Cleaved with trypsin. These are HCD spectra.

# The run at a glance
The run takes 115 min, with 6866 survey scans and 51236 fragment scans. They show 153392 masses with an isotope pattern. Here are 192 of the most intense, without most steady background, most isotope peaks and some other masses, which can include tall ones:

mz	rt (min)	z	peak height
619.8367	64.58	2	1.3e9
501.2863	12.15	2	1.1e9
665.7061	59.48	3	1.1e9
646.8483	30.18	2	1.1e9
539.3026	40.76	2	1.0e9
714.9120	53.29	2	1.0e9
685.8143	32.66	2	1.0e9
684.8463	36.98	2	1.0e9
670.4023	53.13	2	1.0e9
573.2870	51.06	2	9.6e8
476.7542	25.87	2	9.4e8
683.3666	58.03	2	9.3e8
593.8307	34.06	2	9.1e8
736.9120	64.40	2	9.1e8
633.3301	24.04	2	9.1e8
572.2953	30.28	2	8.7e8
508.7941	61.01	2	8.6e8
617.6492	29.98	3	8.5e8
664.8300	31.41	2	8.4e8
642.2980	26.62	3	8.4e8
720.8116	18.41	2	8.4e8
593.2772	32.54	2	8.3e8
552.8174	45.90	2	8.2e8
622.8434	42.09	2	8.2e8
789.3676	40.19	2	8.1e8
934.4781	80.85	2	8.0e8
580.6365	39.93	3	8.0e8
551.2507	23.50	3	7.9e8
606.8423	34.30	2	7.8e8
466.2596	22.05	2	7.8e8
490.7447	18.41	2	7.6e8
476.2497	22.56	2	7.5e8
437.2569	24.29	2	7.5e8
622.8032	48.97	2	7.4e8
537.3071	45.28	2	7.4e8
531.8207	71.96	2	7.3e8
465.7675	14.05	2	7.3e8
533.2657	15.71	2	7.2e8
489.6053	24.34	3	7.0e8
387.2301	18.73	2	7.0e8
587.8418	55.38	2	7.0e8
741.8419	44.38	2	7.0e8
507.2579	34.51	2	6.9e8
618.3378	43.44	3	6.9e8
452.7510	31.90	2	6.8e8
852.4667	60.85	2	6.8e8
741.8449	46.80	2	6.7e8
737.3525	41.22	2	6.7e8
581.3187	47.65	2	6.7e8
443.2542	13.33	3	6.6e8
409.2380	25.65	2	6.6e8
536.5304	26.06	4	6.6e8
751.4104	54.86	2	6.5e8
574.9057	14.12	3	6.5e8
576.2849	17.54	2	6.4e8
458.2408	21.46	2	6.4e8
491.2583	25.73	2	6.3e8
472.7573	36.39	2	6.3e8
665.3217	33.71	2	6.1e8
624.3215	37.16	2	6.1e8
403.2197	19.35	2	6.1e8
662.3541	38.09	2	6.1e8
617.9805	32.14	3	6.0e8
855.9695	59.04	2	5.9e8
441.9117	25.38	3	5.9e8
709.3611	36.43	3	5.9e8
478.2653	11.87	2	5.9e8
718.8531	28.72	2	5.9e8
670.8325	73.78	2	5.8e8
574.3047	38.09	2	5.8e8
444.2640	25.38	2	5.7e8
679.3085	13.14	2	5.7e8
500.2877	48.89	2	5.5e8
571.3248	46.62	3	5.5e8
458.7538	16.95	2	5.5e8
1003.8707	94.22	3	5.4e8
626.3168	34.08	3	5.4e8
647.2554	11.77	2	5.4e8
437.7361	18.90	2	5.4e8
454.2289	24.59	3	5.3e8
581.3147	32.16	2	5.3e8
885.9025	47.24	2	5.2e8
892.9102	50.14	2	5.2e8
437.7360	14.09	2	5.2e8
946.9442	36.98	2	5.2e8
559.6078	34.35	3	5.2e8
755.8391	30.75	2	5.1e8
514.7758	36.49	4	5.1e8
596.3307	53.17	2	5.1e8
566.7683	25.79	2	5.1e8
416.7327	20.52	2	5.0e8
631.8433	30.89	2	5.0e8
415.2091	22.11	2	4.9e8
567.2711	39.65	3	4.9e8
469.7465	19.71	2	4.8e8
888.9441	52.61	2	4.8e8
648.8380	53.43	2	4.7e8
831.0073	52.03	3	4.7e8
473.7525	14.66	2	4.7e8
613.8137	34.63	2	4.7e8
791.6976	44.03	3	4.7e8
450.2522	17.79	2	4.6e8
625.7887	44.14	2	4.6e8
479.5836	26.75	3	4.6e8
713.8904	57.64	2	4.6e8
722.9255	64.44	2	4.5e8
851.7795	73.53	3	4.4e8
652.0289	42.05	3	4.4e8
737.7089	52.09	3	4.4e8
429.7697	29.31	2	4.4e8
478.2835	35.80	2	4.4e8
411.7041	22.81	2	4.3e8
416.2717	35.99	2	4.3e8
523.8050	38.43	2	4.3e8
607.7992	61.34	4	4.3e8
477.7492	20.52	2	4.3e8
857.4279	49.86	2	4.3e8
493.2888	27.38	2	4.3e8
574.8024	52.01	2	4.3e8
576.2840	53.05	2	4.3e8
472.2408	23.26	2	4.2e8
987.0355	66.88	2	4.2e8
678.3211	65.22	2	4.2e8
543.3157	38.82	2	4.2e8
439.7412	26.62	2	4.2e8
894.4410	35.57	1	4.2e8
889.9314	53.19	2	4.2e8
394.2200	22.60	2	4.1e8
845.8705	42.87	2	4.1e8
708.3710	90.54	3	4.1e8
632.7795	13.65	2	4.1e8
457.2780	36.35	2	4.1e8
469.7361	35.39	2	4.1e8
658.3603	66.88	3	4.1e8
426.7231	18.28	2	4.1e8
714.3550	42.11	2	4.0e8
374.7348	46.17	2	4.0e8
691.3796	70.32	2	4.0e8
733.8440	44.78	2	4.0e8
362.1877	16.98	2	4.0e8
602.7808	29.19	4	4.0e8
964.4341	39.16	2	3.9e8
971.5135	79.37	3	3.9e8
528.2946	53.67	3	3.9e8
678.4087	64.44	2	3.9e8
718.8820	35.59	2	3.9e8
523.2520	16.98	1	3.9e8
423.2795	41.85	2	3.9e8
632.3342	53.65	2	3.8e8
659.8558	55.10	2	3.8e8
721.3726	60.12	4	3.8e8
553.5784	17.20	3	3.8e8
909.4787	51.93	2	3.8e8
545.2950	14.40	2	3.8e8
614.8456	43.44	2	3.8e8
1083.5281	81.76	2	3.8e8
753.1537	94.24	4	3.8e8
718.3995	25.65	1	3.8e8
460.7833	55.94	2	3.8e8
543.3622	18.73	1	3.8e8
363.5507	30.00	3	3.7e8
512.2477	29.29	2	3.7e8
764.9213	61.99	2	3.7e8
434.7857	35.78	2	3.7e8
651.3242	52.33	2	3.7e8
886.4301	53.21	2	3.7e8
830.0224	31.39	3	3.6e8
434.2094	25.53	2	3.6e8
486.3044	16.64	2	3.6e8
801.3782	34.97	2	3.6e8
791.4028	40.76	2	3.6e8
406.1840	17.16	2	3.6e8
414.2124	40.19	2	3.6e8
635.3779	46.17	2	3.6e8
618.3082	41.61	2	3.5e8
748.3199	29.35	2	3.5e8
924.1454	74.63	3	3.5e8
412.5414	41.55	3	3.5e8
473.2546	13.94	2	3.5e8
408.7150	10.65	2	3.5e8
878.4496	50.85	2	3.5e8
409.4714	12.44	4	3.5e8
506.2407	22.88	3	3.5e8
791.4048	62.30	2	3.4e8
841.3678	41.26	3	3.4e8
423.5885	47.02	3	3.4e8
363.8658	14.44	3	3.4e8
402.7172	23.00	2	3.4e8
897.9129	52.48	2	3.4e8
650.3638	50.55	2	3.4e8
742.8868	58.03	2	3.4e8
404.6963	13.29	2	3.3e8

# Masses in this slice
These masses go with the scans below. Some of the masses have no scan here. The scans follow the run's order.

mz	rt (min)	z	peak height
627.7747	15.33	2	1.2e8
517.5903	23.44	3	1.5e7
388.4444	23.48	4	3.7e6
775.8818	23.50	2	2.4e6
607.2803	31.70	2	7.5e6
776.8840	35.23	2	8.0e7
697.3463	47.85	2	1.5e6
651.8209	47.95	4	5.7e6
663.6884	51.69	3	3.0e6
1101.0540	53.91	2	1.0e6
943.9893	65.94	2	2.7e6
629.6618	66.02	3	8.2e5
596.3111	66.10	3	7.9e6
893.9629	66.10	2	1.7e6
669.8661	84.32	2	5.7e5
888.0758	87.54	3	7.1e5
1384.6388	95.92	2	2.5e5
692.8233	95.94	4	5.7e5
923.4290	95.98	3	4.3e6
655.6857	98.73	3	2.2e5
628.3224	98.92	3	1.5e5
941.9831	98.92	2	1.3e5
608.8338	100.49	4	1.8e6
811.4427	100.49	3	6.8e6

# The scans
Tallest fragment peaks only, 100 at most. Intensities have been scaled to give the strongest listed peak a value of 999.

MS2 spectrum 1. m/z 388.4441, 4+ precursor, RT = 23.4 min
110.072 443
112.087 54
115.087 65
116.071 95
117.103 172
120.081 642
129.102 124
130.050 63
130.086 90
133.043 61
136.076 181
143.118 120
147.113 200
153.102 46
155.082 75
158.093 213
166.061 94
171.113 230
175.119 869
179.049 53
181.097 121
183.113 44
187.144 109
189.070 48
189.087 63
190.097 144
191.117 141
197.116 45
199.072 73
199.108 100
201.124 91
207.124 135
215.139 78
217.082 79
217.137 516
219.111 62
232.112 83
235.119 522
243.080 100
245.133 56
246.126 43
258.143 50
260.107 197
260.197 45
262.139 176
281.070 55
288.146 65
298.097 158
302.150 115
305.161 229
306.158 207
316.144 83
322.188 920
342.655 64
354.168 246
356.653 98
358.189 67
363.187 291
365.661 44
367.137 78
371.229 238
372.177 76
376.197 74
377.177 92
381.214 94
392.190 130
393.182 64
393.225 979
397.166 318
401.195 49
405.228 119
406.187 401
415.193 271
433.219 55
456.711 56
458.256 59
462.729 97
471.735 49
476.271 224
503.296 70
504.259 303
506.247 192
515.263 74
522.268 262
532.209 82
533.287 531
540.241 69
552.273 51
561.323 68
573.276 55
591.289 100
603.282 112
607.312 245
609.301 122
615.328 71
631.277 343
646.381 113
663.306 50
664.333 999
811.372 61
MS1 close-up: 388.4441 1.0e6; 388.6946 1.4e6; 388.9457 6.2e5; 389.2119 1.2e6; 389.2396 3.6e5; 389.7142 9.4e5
Explained peaks: 175.12 (y1 +R) | 322.19 (y2 +F) | 393.23 (y3 +A) | 197.12 (y3²⁺) | 522.27 (y4 +E) | 609.30 (y5 +S) | 260.11 (b2 +VC[Carbamidomethyl]) | 397.17 (b3 +H) | 631.28 (b5 +PH) | 316.14 (b5²⁺) | 415.19 (b7²⁺ +PT) | 471.74 (b8²⁺ +L) | 158.09 (y1-NH3) | 305.16 (y2-NH3) | 376.20 (y3-NH3) | 504.26 (y4-H2O) | 591.29 (y5-H2O) | 811.37 (b7-H2O) | 406.19 (b7-H2O²⁺) | 462.73 (b8-H2O²⁺) | 506.25 (b9-H2O²⁺) | 232.11 (a2) | 603.28 (a5) | 171.11 (internal PT-CO) | 181.10 (internal PT-H2O) | 183.11 (internal LS-H2O) | 187.14 (internal TL-CO) | 189.09 (internal SE-CO) | 191.12 (internal AF-CO) | 199.07 (internal SE-H2O) | 199.11 (internal PT) | 201.12 (internal LS) | 207.12 (internal HP-CO) | 215.14 (internal TL) | 217.08 (internal SE) | 219.11 (internal AF) | 235.12 (internal HP) | 298.10 (internal C[Carbamidomethyl]H) | 372.18 (internal HPH) | 433.22 (internal PHPT) | 532.21 (internal C[Carbamidomethyl]HPH) | 110.07 (H immonium) | 112.09 (R-NH3 immonium) | 120.08 (F immonium) | 133.04 (C(cam) immonium)
Match: VC[Carbamidomethyl]HPHPTLSEAFR, very high

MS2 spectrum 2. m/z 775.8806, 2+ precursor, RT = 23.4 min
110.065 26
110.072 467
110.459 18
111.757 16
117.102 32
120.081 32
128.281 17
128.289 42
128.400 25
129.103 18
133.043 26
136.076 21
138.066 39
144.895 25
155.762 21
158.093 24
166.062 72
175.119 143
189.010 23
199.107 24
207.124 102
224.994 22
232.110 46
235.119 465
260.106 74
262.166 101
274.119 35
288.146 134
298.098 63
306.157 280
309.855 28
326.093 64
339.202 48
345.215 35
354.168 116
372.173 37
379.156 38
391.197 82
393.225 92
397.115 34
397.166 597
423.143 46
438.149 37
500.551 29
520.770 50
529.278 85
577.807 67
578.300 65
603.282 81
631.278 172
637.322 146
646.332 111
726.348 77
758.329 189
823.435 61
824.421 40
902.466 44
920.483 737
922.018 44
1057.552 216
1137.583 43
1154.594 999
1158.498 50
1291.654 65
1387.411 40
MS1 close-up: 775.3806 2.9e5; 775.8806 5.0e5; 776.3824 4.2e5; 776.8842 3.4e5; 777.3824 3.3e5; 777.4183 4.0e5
Same neutral mass as scan 1, in a different charge state and at about the same time. Shared peaks include that scan's b2, b3, b5, y1 and y3.
Explained peaks: 175.12 (y1 +R) | 393.23 (y3 +AF) | 823.44 (y7) | 920.48 (y8 +P) | 1057.55 (y9 +H) | 529.28 (y9²⁺) | 1154.59 (y10 +P) | 577.81 (y10²⁺) | 1291.65 (y11 +H) | 646.33 (y11²⁺) | 726.35 (y12²⁺ +C[Carbamidomethyl]) | 260.11 (b2 +VC[Carbamidomethyl]) | 397.17 (b3 +H) | 631.28 (b5 +PH) | 158.09 (y1-NH3) | 902.47 (y8-H2O) | 1137.58 (y10-NH3) | 637.32 (y11-H2O²⁺) | 379.16 (b3-H2O) | 232.11 (a2) | 603.28 (a5) | 199.11 (internal PT) | 207.12 (internal HP-CO) | 235.12 (internal HP) | 298.10 (internal C[Carbamidomethyl]H) | 110.07 (H immonium) | 120.08 (F immonium) | 133.04 (C(cam) immonium)
Match: VC[Carbamidomethyl]HPHPTLSEAFR, very high

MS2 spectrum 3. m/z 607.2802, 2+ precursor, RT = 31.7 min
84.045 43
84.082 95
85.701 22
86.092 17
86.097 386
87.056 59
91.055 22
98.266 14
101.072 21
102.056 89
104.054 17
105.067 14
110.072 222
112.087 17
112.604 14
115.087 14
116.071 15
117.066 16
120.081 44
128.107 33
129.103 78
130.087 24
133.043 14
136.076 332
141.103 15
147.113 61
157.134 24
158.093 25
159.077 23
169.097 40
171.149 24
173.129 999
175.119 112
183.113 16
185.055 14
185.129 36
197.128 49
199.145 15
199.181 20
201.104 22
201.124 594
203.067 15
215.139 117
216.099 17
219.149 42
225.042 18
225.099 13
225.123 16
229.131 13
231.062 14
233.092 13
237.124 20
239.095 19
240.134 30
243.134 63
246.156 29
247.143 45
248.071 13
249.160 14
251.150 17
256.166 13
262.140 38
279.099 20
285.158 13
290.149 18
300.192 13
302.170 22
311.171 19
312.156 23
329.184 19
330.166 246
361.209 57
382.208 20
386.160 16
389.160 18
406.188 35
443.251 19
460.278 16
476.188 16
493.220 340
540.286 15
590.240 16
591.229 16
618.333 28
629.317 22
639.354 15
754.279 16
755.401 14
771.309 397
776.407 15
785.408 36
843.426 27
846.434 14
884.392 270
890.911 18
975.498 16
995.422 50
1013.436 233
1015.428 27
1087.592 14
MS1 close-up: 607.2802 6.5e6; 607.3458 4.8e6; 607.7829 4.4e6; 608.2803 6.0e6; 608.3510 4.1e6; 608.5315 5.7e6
Explained peaks: 175.12 (y1 +R) | 246.16 (y2 +A) | 406.19 (y3 +C[Carbamidomethyl]) | 493.22 (y4 +S) | 771.31 (y6 +YD) | 386.16 (y6²⁺) | 884.39 (y7 +L) | 1013.44 (y8 +E) | 201.12 (b2 +SL) | 330.17 (b3 +E) | 443.25 (b4 +L) | 158.09 (y1-NH3) | 229.13 (y2-NH3) | 389.16 (y3-NH3) | 476.19 (y4-NH3) | 590.24 (y5-H2O) | 754.28 (y6-NH3) | 995.42 (y8-H2O) | 183.11 (b2-H2O) | 312.16 (b3-H2O) | 173.13 (a2) | 302.17 (a3) | 185.06 (internal DS-H2O) | 203.07 (internal DS) | 215.14 (internal LE-CO) | 225.12 (internal LE-H2O) | 243.13 (internal LE) | 248.07 (internal SC[Carbamidomethyl]) | 279.10 (internal YD) | 84.05 (E-H2O immonium) | 86.10 (L/I immonium) | 102.06 (E immonium) | 112.09 (R-NH3 immonium) | 133.04 (C(cam) immonium) | 136.08 (Y immonium)
Match: SLELYDSC[Carbamidomethyl]AR, very high

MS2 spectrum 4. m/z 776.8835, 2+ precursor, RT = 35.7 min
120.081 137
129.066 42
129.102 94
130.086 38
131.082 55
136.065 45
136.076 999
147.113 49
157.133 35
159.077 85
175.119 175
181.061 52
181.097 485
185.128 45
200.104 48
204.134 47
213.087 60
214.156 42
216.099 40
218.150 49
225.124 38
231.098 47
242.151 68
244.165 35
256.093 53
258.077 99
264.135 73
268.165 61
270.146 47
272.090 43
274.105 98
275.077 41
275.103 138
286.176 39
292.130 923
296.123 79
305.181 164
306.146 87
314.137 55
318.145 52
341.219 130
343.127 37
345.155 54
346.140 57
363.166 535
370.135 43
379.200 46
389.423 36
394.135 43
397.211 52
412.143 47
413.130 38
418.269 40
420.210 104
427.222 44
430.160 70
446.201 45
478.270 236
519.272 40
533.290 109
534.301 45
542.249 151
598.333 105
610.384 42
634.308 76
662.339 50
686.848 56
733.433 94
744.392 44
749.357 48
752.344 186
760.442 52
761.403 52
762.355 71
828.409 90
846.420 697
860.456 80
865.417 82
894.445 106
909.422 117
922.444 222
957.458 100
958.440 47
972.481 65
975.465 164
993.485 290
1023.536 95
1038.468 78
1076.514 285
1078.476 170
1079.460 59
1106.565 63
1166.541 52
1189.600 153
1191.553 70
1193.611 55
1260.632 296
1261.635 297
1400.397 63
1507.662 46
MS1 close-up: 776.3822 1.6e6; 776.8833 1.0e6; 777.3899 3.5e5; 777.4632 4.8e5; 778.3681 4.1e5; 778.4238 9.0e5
Explained peaks: none
Match: no reliable match
Some peaks fit a peptide that may have been co-isolated: YQALTEPSELDTGK [z=2] - 147.11 (y1) | 204.13 (y2) | 292.13 (b2) | 305.18 (y3) | 363.17 (b3) | 420.21 (y4) | 533.29 (y5) | 662.34 (y6) | 846.42 (y8) | 975.47 (y9) | 1076.51 (y10) | 1189.60 (y11) | 1260.63 (y12)

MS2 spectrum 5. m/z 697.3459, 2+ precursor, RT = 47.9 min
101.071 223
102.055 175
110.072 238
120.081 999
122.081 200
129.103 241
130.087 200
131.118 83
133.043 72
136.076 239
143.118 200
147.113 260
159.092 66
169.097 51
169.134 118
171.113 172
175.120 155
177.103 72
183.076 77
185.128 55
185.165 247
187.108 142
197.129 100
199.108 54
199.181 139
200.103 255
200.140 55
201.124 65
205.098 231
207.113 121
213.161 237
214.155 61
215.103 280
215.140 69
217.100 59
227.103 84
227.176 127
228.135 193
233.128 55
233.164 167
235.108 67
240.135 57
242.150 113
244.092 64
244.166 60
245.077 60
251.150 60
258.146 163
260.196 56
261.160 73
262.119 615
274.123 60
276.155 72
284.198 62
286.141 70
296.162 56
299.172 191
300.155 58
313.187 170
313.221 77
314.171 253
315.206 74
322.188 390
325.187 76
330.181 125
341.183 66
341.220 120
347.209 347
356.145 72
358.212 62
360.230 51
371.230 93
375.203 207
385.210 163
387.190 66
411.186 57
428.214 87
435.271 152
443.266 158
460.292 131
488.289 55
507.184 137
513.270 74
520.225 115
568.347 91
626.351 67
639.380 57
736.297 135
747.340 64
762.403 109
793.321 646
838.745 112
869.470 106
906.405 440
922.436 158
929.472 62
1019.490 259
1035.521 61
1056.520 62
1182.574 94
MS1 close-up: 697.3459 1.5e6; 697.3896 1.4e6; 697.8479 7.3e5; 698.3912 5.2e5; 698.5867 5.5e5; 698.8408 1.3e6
Explained peaks: 147.11 (y1 +K) | 276.16 (y2 +E) | 520.23 (y4 +DE) | 736.30 (y6 +SE) | 793.32 (y7 +G) | 906.41 (y8 +L) | 1019.49 (y9 +L) | 205.10 (b2 +FG) | 262.12 (b3 +G) | 375.20 (b4 +L) | 488.29 (b5 +L) | 129.10 (y1-H2O) | 130.09 (y1-NH3) | 258.15 (y2-H2O) | 387.19 (y3-H2O) | 177.10 (a2) | 347.21 (a4) | 460.29 (a5) | 228.14 (internal GGL) | 284.20 (internal GLL) | 341.22 (internal GGLL) | 371.23 (internal LLGS) | 102.06 (E immonium) | 120.08 (F immonium)
Match: FGGLLLGSEDEEK, very high

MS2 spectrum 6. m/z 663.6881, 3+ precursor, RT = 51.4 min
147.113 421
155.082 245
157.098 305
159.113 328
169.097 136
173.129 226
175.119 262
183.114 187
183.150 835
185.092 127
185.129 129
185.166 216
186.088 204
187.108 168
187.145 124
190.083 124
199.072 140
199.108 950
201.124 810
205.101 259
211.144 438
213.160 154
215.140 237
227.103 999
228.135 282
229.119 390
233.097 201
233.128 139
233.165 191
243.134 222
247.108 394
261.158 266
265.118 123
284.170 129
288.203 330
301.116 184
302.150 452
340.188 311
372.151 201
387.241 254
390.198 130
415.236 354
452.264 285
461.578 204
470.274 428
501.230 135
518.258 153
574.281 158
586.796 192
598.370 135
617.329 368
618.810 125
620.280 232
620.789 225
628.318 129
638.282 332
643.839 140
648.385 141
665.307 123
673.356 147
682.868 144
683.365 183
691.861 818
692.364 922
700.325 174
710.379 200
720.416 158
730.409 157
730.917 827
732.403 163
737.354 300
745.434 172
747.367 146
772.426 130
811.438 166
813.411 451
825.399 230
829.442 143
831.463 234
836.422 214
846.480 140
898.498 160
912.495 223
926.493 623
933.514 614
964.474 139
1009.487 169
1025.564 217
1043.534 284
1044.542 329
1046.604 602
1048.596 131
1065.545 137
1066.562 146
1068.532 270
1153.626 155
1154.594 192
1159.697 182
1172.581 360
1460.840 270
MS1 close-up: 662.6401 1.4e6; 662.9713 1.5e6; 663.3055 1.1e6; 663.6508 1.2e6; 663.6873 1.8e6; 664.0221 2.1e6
Explained peaks: 175.12 (y1 +R) | 470.27 (y4 +PTP) | 598.37 (y5 +K) | 745.43 (y6 +F) | 846.48 (y7 +T) | 933.51 (y8 +S) | 1046.60 (y9 +I) | 1159.70 (y10 +I) | 1460.84 (y13 +PGF) | 730.92 (y13²⁺) | 229.12 (b2 +VE) | 452.26 (y4-H2O) | 415.24 (y7-NH3²⁺) | 201.12 (a2) | 301.12 (internal DGQ) | 302.15 (internal PGF)
Match: VEDGQPGFIISTFKPTPR, very high
Further peaks fit a co-eluting peptide: TMEGDC[Carbamidomethyl]EVAYTIVQEGGK [z=3] - 147.11 (y1) | 233.10 (b2) | 261.16 (y3) | 390.20 (y4) | 518.26 (y5) | 617.33 (y6) | 730.41 (y7) | 831.46 (y8)

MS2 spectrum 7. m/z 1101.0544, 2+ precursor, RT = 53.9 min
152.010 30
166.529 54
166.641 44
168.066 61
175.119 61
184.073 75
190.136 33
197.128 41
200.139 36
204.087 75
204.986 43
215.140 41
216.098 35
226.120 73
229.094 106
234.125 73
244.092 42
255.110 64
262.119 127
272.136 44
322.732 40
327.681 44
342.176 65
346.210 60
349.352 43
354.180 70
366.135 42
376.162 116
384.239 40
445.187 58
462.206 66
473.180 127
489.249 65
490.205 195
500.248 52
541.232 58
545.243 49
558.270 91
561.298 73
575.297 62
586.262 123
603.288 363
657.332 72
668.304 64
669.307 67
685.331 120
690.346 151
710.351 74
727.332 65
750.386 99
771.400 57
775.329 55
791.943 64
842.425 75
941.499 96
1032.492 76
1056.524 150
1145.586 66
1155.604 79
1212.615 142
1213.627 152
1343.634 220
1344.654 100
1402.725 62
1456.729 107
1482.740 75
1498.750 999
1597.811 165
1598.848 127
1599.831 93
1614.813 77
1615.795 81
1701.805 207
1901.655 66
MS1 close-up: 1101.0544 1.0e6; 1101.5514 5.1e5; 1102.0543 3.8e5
Explained peaks: 175.12 (y1 +R) | 771.40 (y6) | 842.43 (y7 +A) | 941.50 (y8 +V) | 1056.52 (y9 +D) | 1155.60 (y10 +V) | 1212.62 (y11 +G) | 1456.73 (y13 +IM) | 1614.81 (y15 +GT) | 500.25 (b5) | 255.11 (b3-H2O) | 727.33 (b8-H2O) | 1213.63 (y11 iso1)
Match: NGTQVSGTIMGVDVAMNTHLR, high

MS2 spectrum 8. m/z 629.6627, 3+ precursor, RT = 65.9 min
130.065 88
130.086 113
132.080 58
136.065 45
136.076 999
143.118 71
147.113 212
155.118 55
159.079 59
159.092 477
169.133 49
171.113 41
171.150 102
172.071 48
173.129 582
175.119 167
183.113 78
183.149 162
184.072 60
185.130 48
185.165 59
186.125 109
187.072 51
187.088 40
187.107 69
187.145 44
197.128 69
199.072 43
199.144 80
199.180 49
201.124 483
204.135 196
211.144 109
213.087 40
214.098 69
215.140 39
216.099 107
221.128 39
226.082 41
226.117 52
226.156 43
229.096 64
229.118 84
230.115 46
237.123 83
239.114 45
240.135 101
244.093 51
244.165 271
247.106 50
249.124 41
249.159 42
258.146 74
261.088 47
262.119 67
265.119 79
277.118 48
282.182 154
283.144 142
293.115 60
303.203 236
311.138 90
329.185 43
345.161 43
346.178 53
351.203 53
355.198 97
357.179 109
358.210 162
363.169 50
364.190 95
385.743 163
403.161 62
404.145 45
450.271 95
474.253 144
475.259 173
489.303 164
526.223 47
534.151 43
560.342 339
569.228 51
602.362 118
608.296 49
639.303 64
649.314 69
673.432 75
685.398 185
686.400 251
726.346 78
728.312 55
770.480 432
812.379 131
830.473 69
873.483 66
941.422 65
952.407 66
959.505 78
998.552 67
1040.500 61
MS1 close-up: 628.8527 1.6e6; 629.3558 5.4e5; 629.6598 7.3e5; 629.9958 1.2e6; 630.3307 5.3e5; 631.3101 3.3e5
Explained peaks: 147.11 (y1 +K) | 204.14 (y2 +G) | 303.20 (y3 +V) | 489.30 (y5 +SV) | 560.34 (y6 +A) | 673.43 (y7 +L) | 770.48 (y8 +P) | 385.74 (y8²⁺) | 201.12 (b2 +SL) | 364.19 (b3 +Y) | 726.35 (b6 +FNT) | 130.09 (y1-NH3) | 186.13 (y2-H2O) | 187.11 (y2-NH3) | 183.11 (b2-H2O) | 346.18 (b3-H2O) | 173.13 (a2) | 229.10 (internal GGN) | 240.14 (internal ASV-H2O) | 258.15 (internal ASV) | 282.18 (internal PLA) | 363.17 (internal FNT) | 136.08 (Y immonium)
Match: SLYFNTYGGNPLASVVGK, very high

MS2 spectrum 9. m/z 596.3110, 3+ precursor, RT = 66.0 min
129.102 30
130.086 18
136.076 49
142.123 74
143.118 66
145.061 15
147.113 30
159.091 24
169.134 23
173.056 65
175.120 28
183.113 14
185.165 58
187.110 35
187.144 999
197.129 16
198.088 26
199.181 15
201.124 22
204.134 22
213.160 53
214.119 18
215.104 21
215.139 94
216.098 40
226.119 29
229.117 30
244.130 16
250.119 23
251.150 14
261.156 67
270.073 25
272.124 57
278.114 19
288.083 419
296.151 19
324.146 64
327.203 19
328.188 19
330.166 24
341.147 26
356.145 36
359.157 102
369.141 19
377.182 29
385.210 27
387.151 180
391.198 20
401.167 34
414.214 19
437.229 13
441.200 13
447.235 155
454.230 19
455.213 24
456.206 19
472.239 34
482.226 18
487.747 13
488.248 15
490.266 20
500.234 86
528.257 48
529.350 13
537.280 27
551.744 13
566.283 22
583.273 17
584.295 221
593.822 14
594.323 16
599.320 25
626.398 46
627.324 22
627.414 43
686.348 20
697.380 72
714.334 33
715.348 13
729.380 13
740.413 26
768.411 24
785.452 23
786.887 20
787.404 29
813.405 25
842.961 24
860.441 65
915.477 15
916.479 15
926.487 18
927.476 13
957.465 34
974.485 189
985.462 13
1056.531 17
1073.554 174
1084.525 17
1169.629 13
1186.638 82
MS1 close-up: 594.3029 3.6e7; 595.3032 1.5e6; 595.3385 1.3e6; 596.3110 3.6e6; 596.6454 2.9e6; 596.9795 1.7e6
Explained peaks: 147.11 (y1 +K) | 204.13 (y2 +G) | 261.16 (y3 +G) | 447.24 (y4 +W) | 584.30 (y5 +H) | 697.38 (y6 +I) | 860.44 (y7 +Y) | 974.49 (y8 +N) | 487.75 (y8²⁺) | 1073.55 (y9 +V) | 537.28 (y9²⁺) | 1186.64 (y10 +L) | 593.82 (y10²⁺) | 729.38 (y13²⁺ +GDV) | 786.89 (y14²⁺ +D) | 215.14 (b2 +TI) | 330.17 (b3 +D) | 927.48 (b9) | 129.10 (y1-H2O) | 130.09 (y1-NH3) | 187.11 (y2-NH3) | 244.13 (y3-NH3) | 957.47 (y8-NH3) | 1056.53 (y9-NH3) | 197.13 (b2-H2O) | 583.27 (b6-H2O) | 187.14 (a2) | 145.06 (internal DG-CO) | 173.06 (internal DG) | 185.17 (internal VL-CO) | 201.12 (internal ID-CO) | 213.16 (internal VL) | 214.12 (internal VN) | 215.10 (internal DV) | 229.12 (internal ID) | 250.12 (internal NY-CO) | 251.15 (internal IH) | 272.12 (internal GDV) | 278.11 (internal NY) | 288.08 (internal DGD) | 296.15 (internal HW-CO) | 324.15 (internal HW) | 327.20 (internal LVN) | 328.19 (internal DVL) | 377.18 (internal VNY) | 385.21 (internal GDVL) | 387.15 (internal DGDV) | 391.20 (internal NYI) | 401.17 (internal IDGD) | 414.21 (internal YIH) | 437.23 (internal IHW) | 490.27 (internal LVNY) | 528.26 (internal NYIH) | 136.08 (Y immonium) | 159.09 (W immonium) | 488.25 (y8²⁺ iso1) | 594.32 (y10²⁺ iso1)
Match: TIDGDVLVNYIHWGGK, very high

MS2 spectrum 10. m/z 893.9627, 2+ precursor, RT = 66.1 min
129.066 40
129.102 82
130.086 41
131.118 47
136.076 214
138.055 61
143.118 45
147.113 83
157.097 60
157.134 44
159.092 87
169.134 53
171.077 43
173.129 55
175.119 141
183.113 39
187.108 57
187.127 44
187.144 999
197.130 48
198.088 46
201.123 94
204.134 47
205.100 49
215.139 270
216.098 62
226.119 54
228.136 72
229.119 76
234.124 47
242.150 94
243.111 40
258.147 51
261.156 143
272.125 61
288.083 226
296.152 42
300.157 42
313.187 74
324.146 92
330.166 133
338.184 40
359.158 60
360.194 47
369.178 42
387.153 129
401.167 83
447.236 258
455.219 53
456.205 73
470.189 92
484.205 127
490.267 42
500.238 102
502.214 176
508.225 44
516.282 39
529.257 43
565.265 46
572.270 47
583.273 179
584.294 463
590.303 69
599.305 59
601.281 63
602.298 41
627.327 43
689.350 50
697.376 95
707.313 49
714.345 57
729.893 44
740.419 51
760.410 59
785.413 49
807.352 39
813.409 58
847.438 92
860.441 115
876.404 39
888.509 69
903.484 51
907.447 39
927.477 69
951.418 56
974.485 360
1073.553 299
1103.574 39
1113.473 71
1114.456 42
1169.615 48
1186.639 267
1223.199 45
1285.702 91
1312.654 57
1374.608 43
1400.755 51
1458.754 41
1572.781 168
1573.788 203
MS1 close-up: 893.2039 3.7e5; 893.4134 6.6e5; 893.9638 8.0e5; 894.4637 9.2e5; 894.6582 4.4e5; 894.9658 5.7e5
The same neutral mass as scan 9, in a different charge state and at about the same time. Recurring here: scan 9's y3, y4, y5, y6, y7, y8, y9 and y10.
Explained peaks: 147.11 (y1 +K) | 204.13 (y2 +G) | 261.16 (y3 +G) | 447.24 (y4 +W) | 584.29 (y5 +H) | 697.38 (y6 +I) | 860.44 (y7 +Y) | 974.49 (y8 +N) | 1073.55 (y9 +V) | 1186.64 (y10 +L) | 1285.70 (y11 +V) | 1572.78 (y14 +DGD) | 215.14 (b2 +TI) | 330.17 (b3 +D) | 502.21 (b5 +GD) | 601.28 (b6 +V) | 927.48 (b9 +LVN) | 129.10 (y1-H2O) | 130.09 (y1-NH3) | 187.11 (y2-NH3) | 1169.62 (y10-NH3) | 197.13 (b2-H2O) | 369.18 (b4-H2O) | 484.21 (b5-H2O) | 583.27 (b6-H2O) | 187.14 (a2) | 201.12 (internal ID-CO) | 229.12 (internal ID) | 272.13 (internal GDV) | 288.08 (internal DGD) | 296.15 (internal HW-CO) | 324.15 (internal HW) | 387.15 (internal DGDV) | 401.17 (internal IDGD) | 490.27 (internal LVNY) | 136.08 (Y immonium) | 159.09 (W immonium) | 1573.79 (y14 iso1)
Match: TIDGDVLVNYIHWGGK, very high

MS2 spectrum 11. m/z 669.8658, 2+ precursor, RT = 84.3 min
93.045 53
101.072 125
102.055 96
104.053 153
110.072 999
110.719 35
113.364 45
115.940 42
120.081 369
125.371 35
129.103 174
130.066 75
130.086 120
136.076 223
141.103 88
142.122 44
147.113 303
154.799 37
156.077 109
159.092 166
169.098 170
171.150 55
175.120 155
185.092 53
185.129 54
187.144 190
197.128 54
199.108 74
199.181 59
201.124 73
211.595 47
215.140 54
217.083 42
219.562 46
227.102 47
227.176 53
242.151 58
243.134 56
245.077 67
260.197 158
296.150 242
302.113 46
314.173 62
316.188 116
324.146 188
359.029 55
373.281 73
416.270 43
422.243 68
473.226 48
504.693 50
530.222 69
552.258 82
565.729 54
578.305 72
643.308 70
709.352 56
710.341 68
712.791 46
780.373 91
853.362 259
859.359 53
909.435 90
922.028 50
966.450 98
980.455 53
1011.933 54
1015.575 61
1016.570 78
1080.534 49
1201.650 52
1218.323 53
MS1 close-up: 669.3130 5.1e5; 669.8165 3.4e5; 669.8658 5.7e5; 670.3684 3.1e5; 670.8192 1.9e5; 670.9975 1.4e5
Explained peaks: 147.11 (y1 +K) | 260.20 (y2 +L) | 373.28 (y3 +L) | 1015.58 (y8) | 1201.65 (y9 +W) | 324.15 (b2 +HW) | 552.26 (b4 +DL) | 853.36 (b6 +WD) | 966.45 (b7 +I) | 129.10 (y1-H2O) | 130.09 (y1-NH3) | 296.15 (a2) | 530.22 (internal DLWD) | 110.07 (H immonium) | 159.09 (W immonium)
Match: HWDLWDILLK, very high

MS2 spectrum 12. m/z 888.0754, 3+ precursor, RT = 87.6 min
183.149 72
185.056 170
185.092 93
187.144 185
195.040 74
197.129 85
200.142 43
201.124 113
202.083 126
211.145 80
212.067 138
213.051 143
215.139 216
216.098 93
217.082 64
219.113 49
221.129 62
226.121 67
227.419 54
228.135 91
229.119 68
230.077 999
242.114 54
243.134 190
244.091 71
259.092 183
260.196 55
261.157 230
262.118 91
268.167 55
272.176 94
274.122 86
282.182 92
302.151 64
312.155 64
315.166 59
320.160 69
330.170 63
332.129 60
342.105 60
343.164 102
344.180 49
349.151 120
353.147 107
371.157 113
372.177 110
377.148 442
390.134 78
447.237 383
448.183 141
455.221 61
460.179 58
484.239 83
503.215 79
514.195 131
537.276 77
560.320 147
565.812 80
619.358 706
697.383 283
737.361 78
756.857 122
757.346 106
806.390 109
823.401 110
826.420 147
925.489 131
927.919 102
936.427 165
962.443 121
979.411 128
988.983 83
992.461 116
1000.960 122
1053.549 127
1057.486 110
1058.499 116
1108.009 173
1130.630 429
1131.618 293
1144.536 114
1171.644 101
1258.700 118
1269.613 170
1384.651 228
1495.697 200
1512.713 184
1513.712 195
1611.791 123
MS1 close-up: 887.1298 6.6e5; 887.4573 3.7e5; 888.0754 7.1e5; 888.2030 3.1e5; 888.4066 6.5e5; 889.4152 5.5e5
Explained peaks: 261.16 (y2 +NK) | 447.24 (y3 +W) | 560.32 (y4 +I) | 697.38 (y5 +H) | 826.42 (y6 +E) | 925.49 (y7 +V) | 1053.55 (y8 +Q) | 1269.61 (y10 +SE) | 1384.65 (y11 +D) | 1512.71 (y12 +Q) | 756.86 (y12²⁺) | 1611.79 (y13 +V) | 806.39 (y13²⁺) | 936.43 (y15²⁺ +EM) | 1000.96 (y16²⁺ +E) | 1057.49 (y17²⁺ +L) | 1108.01 (y18²⁺ +T) | 230.08 (b2 +DN) | 377.15 (b3 +F) | 448.18 (b4 +A) | 1495.70 (y12-NH3) | 927.92 (y15-NH3²⁺) | 212.07 (b2-H2O) | 213.05 (b2-NH3) | 202.08 (a2) | 349.15 (a3) | 187.14 (internal TL-CO) | 197.13 (internal TL-H2O) | 201.12 (internal VE-CO) | 215.14 (internal TL) | 216.10 (internal QD-CO) | 217.08 (internal SE) | 219.11 (internal FA) | 228.14 (internal VQ) | 229.12 (internal VE) | 243.13 (internal LE) | 244.09 (internal QD) | 259.09 (internal EE) | 262.12 (internal NF) | 302.15 (internal FAT-H2O) | 320.16 (internal FAT) | 343.16 (internal VQD) | 344.18 (internal TLE) | 372.18 (internal LEE) | 390.13 (internal EEM) | 503.22 (internal LEEM) | 1513.71 (y12 iso1)
Match: DNFATLEEMVQDSEQVEHIWNK, very high

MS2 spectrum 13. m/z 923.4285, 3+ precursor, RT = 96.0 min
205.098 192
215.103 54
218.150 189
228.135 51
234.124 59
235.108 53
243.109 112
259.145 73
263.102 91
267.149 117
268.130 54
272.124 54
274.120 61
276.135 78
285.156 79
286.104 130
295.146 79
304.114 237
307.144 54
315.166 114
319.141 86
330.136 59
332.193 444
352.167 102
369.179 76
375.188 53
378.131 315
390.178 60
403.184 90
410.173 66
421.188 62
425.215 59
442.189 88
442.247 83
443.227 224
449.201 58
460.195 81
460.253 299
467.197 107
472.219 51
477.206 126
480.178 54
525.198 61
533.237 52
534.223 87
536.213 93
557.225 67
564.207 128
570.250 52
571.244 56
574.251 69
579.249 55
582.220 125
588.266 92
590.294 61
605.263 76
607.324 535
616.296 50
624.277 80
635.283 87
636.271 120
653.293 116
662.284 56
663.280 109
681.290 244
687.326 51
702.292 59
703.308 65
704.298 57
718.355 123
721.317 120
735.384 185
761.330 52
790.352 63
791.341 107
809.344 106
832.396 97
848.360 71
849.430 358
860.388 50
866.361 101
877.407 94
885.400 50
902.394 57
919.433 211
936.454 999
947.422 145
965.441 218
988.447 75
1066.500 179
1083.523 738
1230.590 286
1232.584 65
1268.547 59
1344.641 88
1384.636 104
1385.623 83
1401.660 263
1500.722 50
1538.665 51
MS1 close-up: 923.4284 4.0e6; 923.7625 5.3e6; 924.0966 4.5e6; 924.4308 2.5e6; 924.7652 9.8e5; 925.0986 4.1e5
Explained peaks: 218.15 (y2 +AK) | 332.19 (y3 +N) | 460.25 (y4 +Q) | 607.32 (y5 +F) | 735.38 (y6 +Q) | 849.43 (y7 +N) | 425.22 (y7²⁺) | 936.45 (y8 +S) | 1083.52 (y9 +F) | 1230.59 (y10 +F) | 1344.64 (y11 +N) | 1401.66 (y12 +G) | 1500.72 (y13 +V) | 205.10 (b2 +GF) | 352.17 (b3 +F) | 467.20 (b4 +D) | 582.22 (b5 +D) | 681.29 (b6 +V) | 809.34 (b7 +Q) | 866.36 (b8 +G) | 965.44 (b9 +V) | 1066.50 (b10 +T) | 1268.55 (b12 +SD) | 1538.67 (b15 +VGN) | 315.17 (y3-NH3) | 443.23 (y4-NH3) | 590.29 (y5-NH3) | 718.36 (y6-NH3) | 832.40 (y7-NH3) | 919.43 (y8-NH3) | 1384.64 (y12-NH3) | 564.21 (b5-H2O) | 663.28 (b6-H2O) | 791.34 (b7-H2O) | 848.36 (b8-H2O) | 947.42 (b9-H2O) | 653.29 (a6) | 215.10 (internal DV) | 228.14 (internal VQ) | 235.11 (internal FS) | 243.11 (internal NQ) | 263.10 (internal FD) | 267.15 (internal FF-CO) | 272.12 (internal DVG) | 276.14 (internal QF) | 285.16 (internal VQG) | 286.10 (internal TSD-H2O) | 295.15 (internal FF) | 304.11 (internal TSD) | 319.14 (internal GNF) | 378.13 (internal FDD) | 390.18 (internal NQF) | 403.18 (internal VTSD) | 410.17 (internal FFD) | 525.20 (internal FFDD)
Match: GFFDDVQGVTSDVGNFFSNQFQNAK, very high

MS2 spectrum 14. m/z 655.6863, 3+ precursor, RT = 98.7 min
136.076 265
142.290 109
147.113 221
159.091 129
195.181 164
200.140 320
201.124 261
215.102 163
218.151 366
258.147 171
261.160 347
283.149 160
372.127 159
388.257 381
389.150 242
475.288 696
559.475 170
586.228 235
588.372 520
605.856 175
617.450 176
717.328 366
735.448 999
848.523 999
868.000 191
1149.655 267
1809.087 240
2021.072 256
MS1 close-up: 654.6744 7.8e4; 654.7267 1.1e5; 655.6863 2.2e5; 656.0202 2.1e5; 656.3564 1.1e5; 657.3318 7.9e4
Explained peaks: 147.11 (y1 +K) | 218.15 (y2 +A) | 388.26 (y4 +GL) | 475.29 (y5 +S) | 588.37 (y6 +L) | 735.45 (y7 +F) | 848.52 (y8 +L) | 1149.66 (y11 +DSV) | 389.15 (b3 +QEM) | 717.33 (b6 +QSL) | 200.14 (y2-H2O) | 201.12 (y2-NH3) | 372.13 (b3-NH3) | 586.23 (b5-H2O) | 215.10 (internal VD) | 258.15 (internal LSG) | 261.16 (internal LF)
Match: QEMQSLVDSVLFLSGLAK, very high

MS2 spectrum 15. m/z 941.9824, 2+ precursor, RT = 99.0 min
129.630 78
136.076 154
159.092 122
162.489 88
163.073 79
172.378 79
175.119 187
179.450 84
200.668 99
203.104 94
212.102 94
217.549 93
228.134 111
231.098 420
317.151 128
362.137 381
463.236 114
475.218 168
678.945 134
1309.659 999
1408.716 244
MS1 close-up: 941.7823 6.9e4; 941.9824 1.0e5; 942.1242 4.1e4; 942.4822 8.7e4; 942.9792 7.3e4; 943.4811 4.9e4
Explained peaks: 175.12 (y1 +R) | 1309.66 (y10) | 1408.72 (y11 +V) | 231.10 (b2 +TE) | 362.14 (b3 +M) | 475.22 (b4 +I) | 203.10 (a2)
Match: TEMIVPQFLEMFIER, high

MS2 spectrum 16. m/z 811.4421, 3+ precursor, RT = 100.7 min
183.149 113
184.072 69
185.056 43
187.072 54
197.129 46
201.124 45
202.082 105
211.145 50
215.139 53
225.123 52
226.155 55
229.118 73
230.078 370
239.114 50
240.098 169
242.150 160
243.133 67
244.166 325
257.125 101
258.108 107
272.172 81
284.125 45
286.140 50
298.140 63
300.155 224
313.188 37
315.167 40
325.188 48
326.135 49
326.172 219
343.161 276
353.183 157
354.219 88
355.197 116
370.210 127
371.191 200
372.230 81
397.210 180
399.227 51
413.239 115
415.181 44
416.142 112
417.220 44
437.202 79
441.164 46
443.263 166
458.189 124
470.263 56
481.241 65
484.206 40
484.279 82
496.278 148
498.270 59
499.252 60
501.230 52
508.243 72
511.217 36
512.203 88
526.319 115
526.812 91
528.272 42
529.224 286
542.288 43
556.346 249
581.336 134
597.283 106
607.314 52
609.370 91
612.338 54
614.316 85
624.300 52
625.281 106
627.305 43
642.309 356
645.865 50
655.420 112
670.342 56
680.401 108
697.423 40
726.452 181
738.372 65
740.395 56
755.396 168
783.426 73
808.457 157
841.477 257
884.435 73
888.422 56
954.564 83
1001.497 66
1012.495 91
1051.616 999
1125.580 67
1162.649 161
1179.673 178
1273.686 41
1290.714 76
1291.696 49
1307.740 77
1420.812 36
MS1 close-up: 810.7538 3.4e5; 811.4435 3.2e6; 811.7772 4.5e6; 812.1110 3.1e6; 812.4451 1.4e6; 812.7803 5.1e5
Explained peaks: 244.17 (y2 +PK) | 372.23 (y3 +Q) | 443.26 (y4 +A) | 556.35 (y5 +L) | 655.42 (y6 +V) | 726.45 (y7 +A) | 841.48 (y8 +D) | 954.56 (y9 +L) | 1051.62 (y10 +P) | 1179.67 (y11 +Q) | 1307.74 (y12 +Q) | 1420.81 (y13 +L) | 230.08 (b2 +ND) | 343.16 (b3 +I) | 458.19 (b4 +D) | 529.22 (b5 +A) | 642.31 (b6 +L) | 755.40 (b7 +I) | 884.44 (b8 +E) | 1012.50 (b9 +Q) | 1125.58 (b10 +L) | 226.16 (y2-H2O) | 355.20 (y3-NH3) | 1162.65 (y11-NH3) | 581.34 (y11-H2O²⁺) | 1290.71 (y12-NH3) | 326.14 (b3-NH3) | 441.16 (b4-NH3) | 511.22 (b5-H2O) | 512.20 (b5-NH3) | 624.30 (b6-H2O) | 625.28 (b6-NH3) | 738.37 (b7-NH3) | 202.08 (a2) | 315.17 (a3) | 501.23 (a5) | 614.32 (a6) | 183.15 (internal PL-CO) | 187.07 (internal DA) | 201.12 (internal DI-CO) | 211.15 (internal PL) | 215.14 (internal IE-CO) | 225.12 (internal IE-H2O) | 229.12 (internal DI) | 240.10 (internal EQ-H2O) | 242.15 (internal QL) | 243.13 (internal IE) | 257.13 (internal QQ) | 258.11 (internal EQ) | 286.14 (internal DAV) | 300.16 (internal IDA) | 313.19 (internal LAQ) | 326.17 (internal PLD) | 353.18 (internal IEQ-H2O) | 370.21 (internal QLQ) | 371.19 (internal IEQ) | 397.21 (internal PLDA) | 399.23 (internal LDAV) | 413.24 (internal IDAL) | 415.18 (internal DIDA) | 484.28 (internal LIEQ) | 496.28 (internal PLDAV) | 498.27 (internal QLQQ) | 499.25 (internal EQLQ)
Match: NDIDALIEQLQQPLDAVLAQPK, very high

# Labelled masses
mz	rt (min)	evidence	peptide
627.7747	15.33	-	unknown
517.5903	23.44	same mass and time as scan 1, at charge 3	VC[Carbamidomethyl]HPHPTLSEAFR
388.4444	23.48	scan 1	VC[Carbamidomethyl]HPHPTLSEAFR
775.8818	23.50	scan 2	VC[Carbamidomethyl]HPHPTLSEAFR
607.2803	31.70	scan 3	SLELYDSC[Carbamidomethyl]AR
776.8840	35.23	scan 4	unknown
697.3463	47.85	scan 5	FGGLLLGSEDEEK
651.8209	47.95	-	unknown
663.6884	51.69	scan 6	VEDGQPGFIISTFKPTPR
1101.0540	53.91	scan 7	NGTQVSGTIMGVDVAMNTHLR
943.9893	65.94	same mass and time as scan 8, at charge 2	SLYFNTYGGNPLASVVGK
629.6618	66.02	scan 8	SLYFNTYGGNPLASVVGK
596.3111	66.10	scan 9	TIDGDVLVNYIHWGGK
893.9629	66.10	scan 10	TIDGDVLVNYIHWGGK
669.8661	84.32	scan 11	HWDLWDILLK
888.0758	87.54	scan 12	DNFATLEEMVQDSEQVEHIWNK
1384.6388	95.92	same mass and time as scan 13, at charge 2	GFFDDVQGVTSDVGNFFSNQFQNAK
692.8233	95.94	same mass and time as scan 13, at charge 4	GFFDDVQGVTSDVGNFFSNQFQNAK
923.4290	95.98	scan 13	GFFDDVQGVTSDVGNFFSNQFQNAK
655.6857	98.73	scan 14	QEMQSLVDSVLFLSGLAK
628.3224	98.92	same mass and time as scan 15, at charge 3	TEMIVPQFLEMFIER
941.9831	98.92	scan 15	TEMIVPQFLEMFIER
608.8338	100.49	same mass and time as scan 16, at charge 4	NDIDALIEQLQQPLDAVLAQPK
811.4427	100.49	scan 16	NDIDALIEQLQQPLDAVLAQPK